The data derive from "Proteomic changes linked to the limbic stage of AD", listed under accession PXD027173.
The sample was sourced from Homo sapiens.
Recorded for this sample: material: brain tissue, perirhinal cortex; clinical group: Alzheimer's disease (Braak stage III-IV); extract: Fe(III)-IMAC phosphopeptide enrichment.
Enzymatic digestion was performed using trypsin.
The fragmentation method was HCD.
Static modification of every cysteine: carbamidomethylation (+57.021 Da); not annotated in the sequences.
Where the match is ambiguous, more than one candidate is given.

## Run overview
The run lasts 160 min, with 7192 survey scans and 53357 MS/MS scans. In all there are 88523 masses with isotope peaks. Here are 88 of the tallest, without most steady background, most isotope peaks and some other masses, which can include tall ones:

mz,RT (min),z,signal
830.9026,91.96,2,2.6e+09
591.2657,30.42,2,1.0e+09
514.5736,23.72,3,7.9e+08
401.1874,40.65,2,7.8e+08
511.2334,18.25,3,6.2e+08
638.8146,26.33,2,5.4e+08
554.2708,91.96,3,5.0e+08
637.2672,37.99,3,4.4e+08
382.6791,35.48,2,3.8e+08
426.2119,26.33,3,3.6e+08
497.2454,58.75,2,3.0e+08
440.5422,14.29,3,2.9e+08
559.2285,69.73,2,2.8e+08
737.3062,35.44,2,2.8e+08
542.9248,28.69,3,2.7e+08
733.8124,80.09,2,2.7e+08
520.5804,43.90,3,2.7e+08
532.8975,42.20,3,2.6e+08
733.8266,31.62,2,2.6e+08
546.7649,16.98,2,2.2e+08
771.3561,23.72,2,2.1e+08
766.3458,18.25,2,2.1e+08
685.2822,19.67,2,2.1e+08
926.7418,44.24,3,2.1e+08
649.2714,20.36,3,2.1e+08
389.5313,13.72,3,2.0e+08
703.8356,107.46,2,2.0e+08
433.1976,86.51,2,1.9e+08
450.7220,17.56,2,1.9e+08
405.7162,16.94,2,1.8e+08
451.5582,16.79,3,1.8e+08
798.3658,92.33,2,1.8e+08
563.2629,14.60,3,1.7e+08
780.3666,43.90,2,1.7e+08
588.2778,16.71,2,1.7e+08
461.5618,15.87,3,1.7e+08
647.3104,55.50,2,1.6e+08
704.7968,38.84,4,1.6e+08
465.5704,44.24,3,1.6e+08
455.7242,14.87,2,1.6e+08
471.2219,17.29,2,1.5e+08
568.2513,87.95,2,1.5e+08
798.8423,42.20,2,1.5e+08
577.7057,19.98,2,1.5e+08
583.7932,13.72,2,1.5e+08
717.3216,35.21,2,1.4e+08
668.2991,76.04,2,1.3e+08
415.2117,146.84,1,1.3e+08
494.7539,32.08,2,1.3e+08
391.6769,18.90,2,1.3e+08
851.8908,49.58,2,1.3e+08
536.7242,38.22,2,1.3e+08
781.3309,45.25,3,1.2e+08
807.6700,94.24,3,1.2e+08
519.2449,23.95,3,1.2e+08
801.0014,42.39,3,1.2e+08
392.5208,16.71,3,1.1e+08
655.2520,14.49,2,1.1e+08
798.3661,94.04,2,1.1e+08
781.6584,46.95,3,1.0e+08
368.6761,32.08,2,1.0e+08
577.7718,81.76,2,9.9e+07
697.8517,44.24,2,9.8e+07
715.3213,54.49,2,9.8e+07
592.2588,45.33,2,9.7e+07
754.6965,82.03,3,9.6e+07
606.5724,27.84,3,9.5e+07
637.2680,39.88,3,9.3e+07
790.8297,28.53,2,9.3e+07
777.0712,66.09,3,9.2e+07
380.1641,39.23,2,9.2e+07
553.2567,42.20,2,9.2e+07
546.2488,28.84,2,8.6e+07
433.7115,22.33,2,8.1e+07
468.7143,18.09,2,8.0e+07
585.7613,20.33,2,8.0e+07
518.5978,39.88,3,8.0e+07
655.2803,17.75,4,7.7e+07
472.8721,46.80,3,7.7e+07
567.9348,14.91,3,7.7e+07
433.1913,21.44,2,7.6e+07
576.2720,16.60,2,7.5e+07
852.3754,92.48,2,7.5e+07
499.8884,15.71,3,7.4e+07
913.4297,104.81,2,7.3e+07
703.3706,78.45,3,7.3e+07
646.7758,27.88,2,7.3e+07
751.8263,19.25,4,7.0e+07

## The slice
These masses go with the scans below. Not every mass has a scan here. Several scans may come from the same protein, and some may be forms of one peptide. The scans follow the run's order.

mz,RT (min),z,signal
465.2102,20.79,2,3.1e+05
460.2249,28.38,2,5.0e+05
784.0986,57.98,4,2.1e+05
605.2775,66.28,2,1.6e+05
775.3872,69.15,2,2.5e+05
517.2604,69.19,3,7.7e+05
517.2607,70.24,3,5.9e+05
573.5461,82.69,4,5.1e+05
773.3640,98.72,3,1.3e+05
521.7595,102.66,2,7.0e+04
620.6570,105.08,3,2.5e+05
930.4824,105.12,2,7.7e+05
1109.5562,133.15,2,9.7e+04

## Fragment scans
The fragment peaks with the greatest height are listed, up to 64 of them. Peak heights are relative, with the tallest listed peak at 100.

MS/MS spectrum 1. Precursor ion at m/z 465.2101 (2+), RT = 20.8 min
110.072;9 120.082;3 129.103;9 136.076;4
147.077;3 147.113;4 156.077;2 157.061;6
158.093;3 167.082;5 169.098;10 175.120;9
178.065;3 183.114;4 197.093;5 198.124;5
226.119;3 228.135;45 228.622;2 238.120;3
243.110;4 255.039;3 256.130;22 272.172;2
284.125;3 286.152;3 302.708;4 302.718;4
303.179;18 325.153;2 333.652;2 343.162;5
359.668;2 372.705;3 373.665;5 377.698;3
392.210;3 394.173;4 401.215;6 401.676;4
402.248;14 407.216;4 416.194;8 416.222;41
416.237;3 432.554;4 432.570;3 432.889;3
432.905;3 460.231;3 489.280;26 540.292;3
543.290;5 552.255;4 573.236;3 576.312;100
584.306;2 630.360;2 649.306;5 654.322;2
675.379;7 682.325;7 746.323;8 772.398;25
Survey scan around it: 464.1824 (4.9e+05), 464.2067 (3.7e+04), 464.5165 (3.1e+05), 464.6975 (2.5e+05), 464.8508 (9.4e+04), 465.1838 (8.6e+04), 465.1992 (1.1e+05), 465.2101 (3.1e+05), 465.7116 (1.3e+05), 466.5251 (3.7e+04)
Assigned peaks: b(2)-H3PO4 at 157.061 | y(1)-NH3 at 158.093 | y(1) at 175.120 | internal VGA at 228.135 | b(2) at 255.039 | b(3)-H3PO4 at 256.130 | y(3)-NH3 at 286.152 | y(3) at 303.179 | b(4)-H3PO4 at 343.162 | y(8)-H3PO4++ at 372.705 | y(4) at 402.248 | precursor-H3PO4++ at 416.222 | y(5) at 489.280 | y(6) at 576.312 | y(7) at 675.379
ID: SS(+79.97)VSSVGAR
Confidence: 85%
Competing matches: S(+79.97)SVSSVGAR, probability 15%
Too few site-determining ions to place the modification firmly.
From: FERM domain-containing protein 8 (FRMD8, Q9BZ67) (or a close relative)

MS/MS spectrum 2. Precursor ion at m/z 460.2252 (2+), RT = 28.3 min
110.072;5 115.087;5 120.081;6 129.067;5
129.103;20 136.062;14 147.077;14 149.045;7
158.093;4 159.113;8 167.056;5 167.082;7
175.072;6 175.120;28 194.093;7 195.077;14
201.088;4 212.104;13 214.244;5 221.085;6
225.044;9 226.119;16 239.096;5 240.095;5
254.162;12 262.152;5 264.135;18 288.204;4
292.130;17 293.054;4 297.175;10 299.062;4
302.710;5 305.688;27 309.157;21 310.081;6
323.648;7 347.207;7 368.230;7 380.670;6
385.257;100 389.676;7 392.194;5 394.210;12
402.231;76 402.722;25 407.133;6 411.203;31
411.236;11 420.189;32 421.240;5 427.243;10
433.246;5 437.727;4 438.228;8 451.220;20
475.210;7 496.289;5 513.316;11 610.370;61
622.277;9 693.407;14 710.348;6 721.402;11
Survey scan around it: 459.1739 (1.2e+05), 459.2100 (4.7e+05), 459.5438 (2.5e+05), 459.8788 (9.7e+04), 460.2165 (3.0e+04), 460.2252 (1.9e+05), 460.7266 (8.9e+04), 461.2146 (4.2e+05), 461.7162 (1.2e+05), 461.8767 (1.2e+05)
Assigned peaks: y(1)-NH3 at 158.093 | y(1) at 175.120 | b(2)-H3PO4 at 212.104 | internal PQ at 226.119 | y(2) at 288.204 | b(2)-NH3 at 293.054 | y(5)-NH3++ at 297.175 | y(5)++ at 305.688 | b(3)-H3PO4 at 309.157 | b(2) at 310.081 | y(6)-H3PO4++ at 347.207 | y(3)-NH3 at 368.230 | y(3) at 385.257 | b(3) at 407.133 | precursor-H3PO4++ at 411.236 | precursor-H2O++ at 451.220 | y(4)-NH3 at 496.289 | y(4) at 513.316 | y(5) at 610.370 | y(6)-H3PO4 at 693.407
ID: QT(+79.97)PQPLR
Confidence: 99%
From: Rho GTPase-activating protein 21 (ARHGAP21, Q5T5U3)

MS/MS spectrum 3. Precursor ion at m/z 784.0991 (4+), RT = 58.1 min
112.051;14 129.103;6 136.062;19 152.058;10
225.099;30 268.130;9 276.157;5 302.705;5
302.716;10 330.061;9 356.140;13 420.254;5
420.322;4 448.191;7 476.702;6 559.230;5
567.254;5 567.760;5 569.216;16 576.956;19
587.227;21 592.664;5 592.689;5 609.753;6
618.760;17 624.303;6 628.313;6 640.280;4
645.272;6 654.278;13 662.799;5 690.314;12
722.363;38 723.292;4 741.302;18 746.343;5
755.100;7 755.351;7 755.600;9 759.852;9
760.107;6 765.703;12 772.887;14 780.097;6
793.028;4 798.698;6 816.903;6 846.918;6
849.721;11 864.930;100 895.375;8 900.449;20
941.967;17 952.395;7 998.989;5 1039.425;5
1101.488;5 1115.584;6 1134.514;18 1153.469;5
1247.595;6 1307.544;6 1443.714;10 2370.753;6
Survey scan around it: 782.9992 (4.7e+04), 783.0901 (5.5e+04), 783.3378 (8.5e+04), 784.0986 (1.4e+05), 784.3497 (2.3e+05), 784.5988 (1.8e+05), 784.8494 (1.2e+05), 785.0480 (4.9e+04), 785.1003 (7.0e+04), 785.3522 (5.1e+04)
Assigned peaks: y(1)-H2O at 129.103 | b(2) at 225.099 | y(2) at 276.157 | b(3) at 356.140 | b(10)++ at 448.191 | b(11)++ at 476.702 | a(6) at 559.230 | y(11)++ at 567.760 | b(6)-H2O at 569.216 | y(17)+++ at 576.956 | b(6) at 587.227 | b(14)-H3PO4++ at 618.760 | y(12)++ at 624.303 | b(15)-H3PO4++ at 654.278 | y(6) at 690.314 | y(14)++ at 722.363 | b(8)-H2O at 723.292 | b(8) at 741.302 | y(15)++ at 772.887 | y(26)+++ at 849.721 | y(17)++ at 864.930 | b(10) at 895.375 | y(18)++ at 900.449 | y(19)-H3PO4++ at 941.967 | b(11) at 952.395 | y(20)-H3PO4++ at 998.989 | b(12) at 1039.425 | y(11) at 1134.514 | b(13) at 1153.469 | y(12) at 1247.595 | b(15)-H3PO4 at 1307.544 | y(14) at 1443.714
ID: SHMSGSPGPGGSNT(+79.97)APSTPVIGGSDKPGMEEK
Confidence: 98%
From: Extended synaptotagmin-2 (ESYT2, A0FGR8)

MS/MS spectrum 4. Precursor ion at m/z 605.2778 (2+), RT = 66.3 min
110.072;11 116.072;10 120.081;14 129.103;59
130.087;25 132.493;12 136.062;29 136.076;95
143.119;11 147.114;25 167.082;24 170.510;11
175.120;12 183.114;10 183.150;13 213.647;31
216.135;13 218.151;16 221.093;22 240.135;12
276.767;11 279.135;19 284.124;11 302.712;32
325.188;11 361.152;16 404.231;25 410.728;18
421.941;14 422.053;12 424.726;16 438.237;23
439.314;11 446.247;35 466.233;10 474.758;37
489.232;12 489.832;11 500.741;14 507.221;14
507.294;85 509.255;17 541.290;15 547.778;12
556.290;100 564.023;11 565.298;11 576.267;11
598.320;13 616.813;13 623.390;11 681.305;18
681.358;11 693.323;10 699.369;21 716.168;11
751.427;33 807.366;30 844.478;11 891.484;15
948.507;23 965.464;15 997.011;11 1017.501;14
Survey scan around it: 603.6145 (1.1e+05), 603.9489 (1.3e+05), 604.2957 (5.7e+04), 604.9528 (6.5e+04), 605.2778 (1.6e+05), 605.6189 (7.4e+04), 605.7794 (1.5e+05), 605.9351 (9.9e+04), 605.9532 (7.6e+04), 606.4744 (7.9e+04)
Assigned peaks: immonium H at 110.072 | y(1)-H2O at 129.103 | y(1)-NH3 at 130.087 | immonium Y at 136.076 | y(1) at 147.114 | y(2) at 218.151 | b(2) at 221.093 | b(4)-H3PO4 at 361.152 | y(3) at 404.231 | y(7)-H3PO4++ at 410.728 | y(8)-H3PO4++ at 446.247 | y(9)-H3PO4++ at 474.758 | y(4) at 541.290 | precursor-H3PO4++ at 556.290 | y(6) at 751.427 | y(8)-H3PO4 at 891.484 | y(9)-H3PO4 at 948.507 | b(9)-H3PO4 at 965.464
ID: YGAS(+79.97)PLHWAK
Confidence: 99%
From: 85/88 kDa calcium-independent phospholipase A2 (PLA2G6, O60733)

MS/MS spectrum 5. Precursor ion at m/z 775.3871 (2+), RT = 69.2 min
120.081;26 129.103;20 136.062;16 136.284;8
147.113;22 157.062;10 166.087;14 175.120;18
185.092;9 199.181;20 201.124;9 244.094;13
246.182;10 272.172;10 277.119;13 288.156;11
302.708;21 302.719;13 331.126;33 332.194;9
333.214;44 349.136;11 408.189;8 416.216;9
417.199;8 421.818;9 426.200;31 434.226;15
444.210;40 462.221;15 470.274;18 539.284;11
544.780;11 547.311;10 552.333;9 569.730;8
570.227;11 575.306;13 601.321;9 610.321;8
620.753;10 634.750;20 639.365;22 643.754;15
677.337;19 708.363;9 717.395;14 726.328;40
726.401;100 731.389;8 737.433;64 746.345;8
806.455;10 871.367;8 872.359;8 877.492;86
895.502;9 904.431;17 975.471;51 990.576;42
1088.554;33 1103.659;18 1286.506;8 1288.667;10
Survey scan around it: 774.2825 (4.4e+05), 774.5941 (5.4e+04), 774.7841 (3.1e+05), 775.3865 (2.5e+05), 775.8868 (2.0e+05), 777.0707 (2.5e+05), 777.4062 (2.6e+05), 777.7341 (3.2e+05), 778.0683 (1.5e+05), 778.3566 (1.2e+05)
Assigned peaks: y(1)-H2O at 129.103 | y(1) at 147.113 | b(2)-H2O at 157.062 | internal SL at 201.124 | b(3)-H2O at 244.094 | y(2) at 246.182 | internal SSL at 288.156 | b(4)-H2O at 331.126 | y(3) at 333.214 | b(4) at 349.136 | a(5) at 434.226 | b(5)-H2O at 444.210 | b(5) at 462.221 | y(10)++ at 544.780 | a(6) at 547.311 | y(11)-H3PO4++ at 552.333 | b(6) at 575.306 | y(11)++ at 601.321 | y(13)-H3PO4++ at 639.365 | precursor-H3PO4++ at 726.401 | y(7) at 737.433 | y(8)-H3PO4 at 806.455 | y(9)-H3PO4 at 877.492 | y(8) at 904.431 | y(9) at 975.471 | y(10)-H3PO4 at 990.576 | y(10) at 1088.554 | y(11)-H3PO4 at 1103.659 | y(12) at 1288.667
ID: SSSSLLAS(+79.97)PGHISVK
Confidence: 98%
From: Extended synaptotagmin-2 (ESYT2, A0FGR8)

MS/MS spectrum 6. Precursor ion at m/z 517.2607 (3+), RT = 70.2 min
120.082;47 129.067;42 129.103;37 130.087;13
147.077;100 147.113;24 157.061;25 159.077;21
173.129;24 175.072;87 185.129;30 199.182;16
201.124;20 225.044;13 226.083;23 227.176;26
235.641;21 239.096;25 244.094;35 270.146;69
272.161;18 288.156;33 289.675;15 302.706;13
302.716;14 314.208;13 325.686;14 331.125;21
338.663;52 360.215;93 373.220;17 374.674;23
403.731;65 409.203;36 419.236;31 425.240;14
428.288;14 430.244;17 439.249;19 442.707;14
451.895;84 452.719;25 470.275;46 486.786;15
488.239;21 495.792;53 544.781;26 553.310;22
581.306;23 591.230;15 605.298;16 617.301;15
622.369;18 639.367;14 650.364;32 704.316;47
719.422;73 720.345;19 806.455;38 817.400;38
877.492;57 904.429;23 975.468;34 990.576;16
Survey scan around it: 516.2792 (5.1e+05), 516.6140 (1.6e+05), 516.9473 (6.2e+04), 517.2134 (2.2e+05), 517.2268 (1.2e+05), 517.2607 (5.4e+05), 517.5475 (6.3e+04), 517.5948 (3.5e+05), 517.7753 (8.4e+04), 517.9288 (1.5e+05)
Same neutral mass as scan 5, at another charge. A modification may sit on another residue here, which would move the fragments between the two sites. The peaks in common include scan 5's y(1), y(8), y(9) and y(10)++.
Assigned peaks: y(1)-H2O at 129.103 | y(1)-NH3 at 130.087 | a(2) at 147.077 | y(1) at 147.113 | b(2)-H2O at 157.061 | internal AS at 159.077 | internal SL-CO at 173.129 | b(2) at 175.072 | internal LA at 185.129 | internal LL-CO at 199.182 | internal SL at 201.124 | internal LL at 227.176 | b(3)-H2O at 244.094 | internal SSL-H2O at 270.146 | internal LAS at 272.161 | internal SSL at 288.156 | internal SLL at 314.208 | b(4)-H2O at 331.125 | y(7)-H3PO4++ at 360.215 | y(8)-H3PO4++ at 403.731 | y(7)++ at 409.203 | y(4)-H3PO4 at 428.288 | y(9)-H3PO4++ at 439.249 | y(8)++ at 452.719 | y(9)++ at 488.239 | y(10)-H3PO4++ at 495.792 | y(10)++ at 544.781 | y(6)-H3PO4 at 622.369 | y(13)-H3PO4++ at 639.367 | y(7)-H3PO4 at 719.422 | y(6) at 720.345 | y(8)-H3PO4 at 806.455 | y(7) at 817.400 | y(9)-H3PO4 at 877.492 | y(8) at 904.429 | y(9) at 975.468 | y(10)-H3PO4 at 990.576
ID: SSSSLLASPGHIS(+79.97)VK
Confidence: 99%
From: Extended synaptotagmin-2 (ESYT2, A0FGR8)

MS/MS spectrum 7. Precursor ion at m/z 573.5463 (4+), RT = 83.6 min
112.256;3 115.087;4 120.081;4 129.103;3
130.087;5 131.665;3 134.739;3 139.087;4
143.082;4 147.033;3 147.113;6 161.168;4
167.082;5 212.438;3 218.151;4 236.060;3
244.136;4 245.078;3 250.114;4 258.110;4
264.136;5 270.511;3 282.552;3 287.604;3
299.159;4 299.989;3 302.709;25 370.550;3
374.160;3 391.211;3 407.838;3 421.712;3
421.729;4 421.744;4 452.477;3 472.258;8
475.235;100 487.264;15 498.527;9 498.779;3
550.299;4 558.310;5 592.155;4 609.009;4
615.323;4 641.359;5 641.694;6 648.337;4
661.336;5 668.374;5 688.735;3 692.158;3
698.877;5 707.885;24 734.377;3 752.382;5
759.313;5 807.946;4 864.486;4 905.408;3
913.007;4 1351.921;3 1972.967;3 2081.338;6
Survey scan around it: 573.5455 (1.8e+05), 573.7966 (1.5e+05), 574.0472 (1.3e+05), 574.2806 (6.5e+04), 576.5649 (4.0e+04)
Assigned peaks: y(5)++ at 244.136 | y(6)-H2O++ at 299.159 | y(13)+++ at 472.258 | y(5) at 487.264 | internal PTTHL at 550.299 | y(10)++ at 558.310 | y(17)+++ at 609.009 | y(6) at 615.323 | y(18)+++ at 641.359 | y(18)+++ M+1 at 641.694 | y(13)-H2O++ at 698.877 | y(13)++ at 707.885 | y(7)-H2O at 734.377 | y(7) at 752.382 | y(15)++ at 807.946 | y(16)++ at 864.486 | y(17)++ at 913.007
ID: TTS(+79.97)PPLSIPTTHLIHQPAGSR
Confidence: 70%
Competing matches: T(+79.97)TSPPLSIPTTHLIHQPAGSR, probability 15%; TT(+79.97)SPPLSIPTTHLIHQPAGSR, probability 10%
Too few site-determining ions to place the modification firmly.
From: Rho GTPase-activating protein 21 (ARHGAP21, Q5T5U3)

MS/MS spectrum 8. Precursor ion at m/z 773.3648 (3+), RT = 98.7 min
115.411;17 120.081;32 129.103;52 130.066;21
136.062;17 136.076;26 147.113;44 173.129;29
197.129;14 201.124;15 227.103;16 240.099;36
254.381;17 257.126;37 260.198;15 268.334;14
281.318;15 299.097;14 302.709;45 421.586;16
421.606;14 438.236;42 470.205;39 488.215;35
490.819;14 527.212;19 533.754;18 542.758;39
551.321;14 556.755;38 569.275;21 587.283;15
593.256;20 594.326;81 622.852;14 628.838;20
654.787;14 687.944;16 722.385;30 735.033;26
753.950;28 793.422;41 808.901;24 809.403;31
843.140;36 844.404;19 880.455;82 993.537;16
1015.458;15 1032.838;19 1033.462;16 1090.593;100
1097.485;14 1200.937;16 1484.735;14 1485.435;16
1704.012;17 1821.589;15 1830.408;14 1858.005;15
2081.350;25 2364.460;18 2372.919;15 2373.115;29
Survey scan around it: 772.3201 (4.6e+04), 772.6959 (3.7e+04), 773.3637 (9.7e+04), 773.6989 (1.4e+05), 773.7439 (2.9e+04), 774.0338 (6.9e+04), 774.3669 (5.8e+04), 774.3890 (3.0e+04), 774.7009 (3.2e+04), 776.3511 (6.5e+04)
Assigned peaks: immonium F at 120.081 | y(1)-H2O at 129.103 | immonium Y at 136.076 | y(1) at 147.113 | internal TV-CO at 173.129 | internal TV at 201.124 | b(2)-NH3 at 240.099 | b(2) at 257.126 | y(3) at 438.236 | b(4)-NH3 at 488.215 | y(4) at 551.321 | b(5)-NH3 at 587.283 | y(11)++ at 594.326 | y(12)-H3PO4++ at 628.838 | y(6) at 722.385 | y(7) at 793.422 | y(16)-H3PO4++ at 808.901 | y(16)-H3PO4++ M+1 at 809.403 | y(8) at 880.455 | y(9) at 993.537 | b(10)-H3PO4 at 1033.462 | y(10) at 1090.593
ID: QQFTVSSGES(+79.97)PPLSAGNIYQK
Confidence: 80%
Competing matches: QQFTVS(+79.97)SGESPPLSAGNIYQK, probability 10%; QQFTVSS(+79.97)GESPPLSAGNIYQK, probability 10%
Too few site-determining ions to place the modification firmly.
From: WD repeat-containing protein 81 (WDR81, Q562E7)

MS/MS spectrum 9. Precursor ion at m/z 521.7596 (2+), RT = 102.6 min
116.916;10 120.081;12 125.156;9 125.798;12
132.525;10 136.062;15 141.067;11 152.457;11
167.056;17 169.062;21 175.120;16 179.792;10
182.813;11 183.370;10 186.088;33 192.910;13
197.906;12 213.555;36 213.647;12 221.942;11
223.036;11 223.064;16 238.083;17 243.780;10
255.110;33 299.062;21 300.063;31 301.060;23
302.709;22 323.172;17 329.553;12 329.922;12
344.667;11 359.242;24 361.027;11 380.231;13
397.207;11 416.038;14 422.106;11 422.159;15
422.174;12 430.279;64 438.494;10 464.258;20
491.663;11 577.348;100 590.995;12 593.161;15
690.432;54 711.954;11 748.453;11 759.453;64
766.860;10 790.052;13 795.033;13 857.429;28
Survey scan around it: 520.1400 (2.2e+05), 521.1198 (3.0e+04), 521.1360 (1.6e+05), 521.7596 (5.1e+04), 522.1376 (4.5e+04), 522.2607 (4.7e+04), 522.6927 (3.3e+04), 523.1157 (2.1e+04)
Assigned peaks: immonium F at 120.081 | b(2)-NH3 at 169.062 | y(1) at 175.120 | b(2) at 186.088 | b(3)-H3PO4 at 255.110 | y(3) at 359.242 | y(7)-H3PO4++ at 380.231 | y(4) at 430.279 | y(5) at 577.348 | y(6) at 690.432 | y(7)-H3PO4 at 759.453 | y(7) at 857.429
ID: GQS(+79.97)LFAALR
Confidence: 99%
From: FERM domain-containing protein 8 (FRMD8, Q9BZ67)

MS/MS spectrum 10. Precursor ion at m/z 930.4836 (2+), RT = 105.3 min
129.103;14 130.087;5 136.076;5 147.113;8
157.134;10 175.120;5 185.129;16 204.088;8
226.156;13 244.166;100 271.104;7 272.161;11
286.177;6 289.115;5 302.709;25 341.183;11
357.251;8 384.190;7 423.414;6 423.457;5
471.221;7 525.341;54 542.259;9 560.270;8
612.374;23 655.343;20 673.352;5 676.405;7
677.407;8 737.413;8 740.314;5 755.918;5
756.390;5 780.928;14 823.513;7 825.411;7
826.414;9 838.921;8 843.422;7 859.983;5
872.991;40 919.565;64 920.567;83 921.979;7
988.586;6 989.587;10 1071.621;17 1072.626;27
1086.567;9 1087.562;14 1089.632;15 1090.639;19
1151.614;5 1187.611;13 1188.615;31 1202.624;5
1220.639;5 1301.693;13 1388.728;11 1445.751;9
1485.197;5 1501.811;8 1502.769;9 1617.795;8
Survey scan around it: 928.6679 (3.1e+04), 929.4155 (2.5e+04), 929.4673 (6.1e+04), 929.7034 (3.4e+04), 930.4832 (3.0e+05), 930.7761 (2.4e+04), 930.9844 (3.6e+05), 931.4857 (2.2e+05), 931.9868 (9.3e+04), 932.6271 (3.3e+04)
Assigned peaks: y(1)-H2O at 129.103 | y(1)-NH3 at 130.087 | y(1) at 147.113 | a(2) at 157.134 | b(2) at 185.129 | y(2)-H2O at 226.156 | y(2) at 244.166 | b(3) at 272.161 | internal SSGG at 289.115 | b(4)-H2O at 341.183 | y(3) at 357.251 | y(5) at 525.341 | b(7)-H2O at 542.259 | b(7) at 560.270 | y(6) at 612.374 | b(8)-H2O at 655.343 | b(8) at 673.352 | b(9)-H2O at 756.390 | b(10)-H3PO4 at 843.422 | y(9) at 919.565 | y(10)-H3PO4 at 988.586 | y(10) at 1086.567 | y(11)-H3PO4 at 1089.632 | y(11)-H3PO4 M+1 at 1090.639 | y(11) at 1187.611
ID: ALSSGGSITS(+79.97)PPLSPALPK
Confidence: 98%
From: GRB10-interacting GYF protein 2 (GIGYF2, Q6Y7W6)

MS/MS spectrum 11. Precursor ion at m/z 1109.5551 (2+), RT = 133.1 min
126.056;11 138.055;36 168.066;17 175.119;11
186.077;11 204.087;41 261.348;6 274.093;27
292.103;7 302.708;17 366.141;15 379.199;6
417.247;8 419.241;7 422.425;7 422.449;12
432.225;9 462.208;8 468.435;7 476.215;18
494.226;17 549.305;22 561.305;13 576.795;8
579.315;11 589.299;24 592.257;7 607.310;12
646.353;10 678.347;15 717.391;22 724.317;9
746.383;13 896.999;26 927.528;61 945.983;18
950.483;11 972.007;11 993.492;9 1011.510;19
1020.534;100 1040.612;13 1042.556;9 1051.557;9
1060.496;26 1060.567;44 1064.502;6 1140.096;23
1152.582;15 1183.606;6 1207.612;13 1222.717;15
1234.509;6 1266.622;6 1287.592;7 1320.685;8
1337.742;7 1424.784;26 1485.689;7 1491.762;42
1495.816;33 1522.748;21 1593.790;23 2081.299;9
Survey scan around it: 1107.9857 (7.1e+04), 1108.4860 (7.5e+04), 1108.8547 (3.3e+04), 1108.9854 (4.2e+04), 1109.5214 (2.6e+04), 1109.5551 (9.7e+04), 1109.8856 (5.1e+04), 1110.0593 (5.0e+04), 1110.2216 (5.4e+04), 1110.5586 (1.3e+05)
Assigned peaks: y(1) at 175.119 | y(3) at 417.247 | b(5)-H2O at 494.226 | b(6)-H2O at 607.310 | y(5) at 646.353 | b(7)-H2O at 678.347 | y(6) at 717.391 | y(17)-H3PO4++ at 896.999 | y(8) at 927.528 | y(17)++ at 945.983 | b(10)-H2O at 993.492 | b(10) at 1011.510 | y(9) at 1040.612 | precursor-H3PO4++ at 1060.567 | y(10) at 1207.612 | y(11)-H3PO4 at 1222.717 | y(11) at 1320.685 | y(12)-H3PO4 at 1337.742 | y(13)-H3PO4 at 1424.784 | y(14)-H3PO4 at 1495.816 | y(13) at 1522.748 | y(14) at 1593.790
ID: EPTPSIASDIS(+79.97)LPIATQELR
Confidence: 99%
From: Extended synaptotagmin-2 (ESYT2, A0FGR8)

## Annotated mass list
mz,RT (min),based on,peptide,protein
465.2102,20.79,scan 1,SS(+79.97)VSSVGAR (site uncertain),FRMD8 (or a close relative)
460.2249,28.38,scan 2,QT(+79.97)PQPLR,ARHGAP21
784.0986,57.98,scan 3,SHMSGSPGPGGSNT(+79.97)APSTPVIGGSDKPGMEEK,ESYT2
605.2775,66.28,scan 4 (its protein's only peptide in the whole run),YGAS(+79.97)PLHWAK,PLA2G6 (rests on one peptide)
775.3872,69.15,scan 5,SSSSLLAS(+79.97)PGHISVK,ESYT2
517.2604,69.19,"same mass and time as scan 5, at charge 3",SSSSLLAS(+79.97)PGHISVK,ESYT2
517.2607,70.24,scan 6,SSSSLLASPGHIS(+79.97)VK,ESYT2
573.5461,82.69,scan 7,TTS(+79.97)PPLSIPTTHLIHQPAGSR (site uncertain),ARHGAP21
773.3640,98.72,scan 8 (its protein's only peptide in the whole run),QQFTVSSGES(+79.97)PPLSAGNIYQK (site uncertain),WDR81 (rests on one peptide)
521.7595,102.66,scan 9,GQS(+79.97)LFAALR,FRMD8
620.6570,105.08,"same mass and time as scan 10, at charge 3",ALSSGGSITS(+79.97)PPLSPALPK,GIGYF2
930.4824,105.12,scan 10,ALSSGGSITS(+79.97)PPLSPALPK,GIGYF2
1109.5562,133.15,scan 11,EPTPSIASDIS(+79.97)LPIATQELR,ESYT2

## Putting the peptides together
- Scans 1 and 9: 2 peptides of FERM domain-containing protein 8 (FRMD8, Q9BZ67). These scans cover residues 20-28 and 209-217 of its 464 residues. 1 of the peptides could also come from a close relative.
- Scans 2 and 7: 2 peptides of Rho GTPase-activating protein 21 (ARHGAP21, Q5T5U3). These scans cover residues 317-337 and 746-752 of its 1958 residues.
- Scans 3, 5, 6 and 11: 3 peptides of Extended synaptotagmin-2 (ESYT2, A0FGR8). These scans cover residues 688-719 and 736-770 of its 921 residues.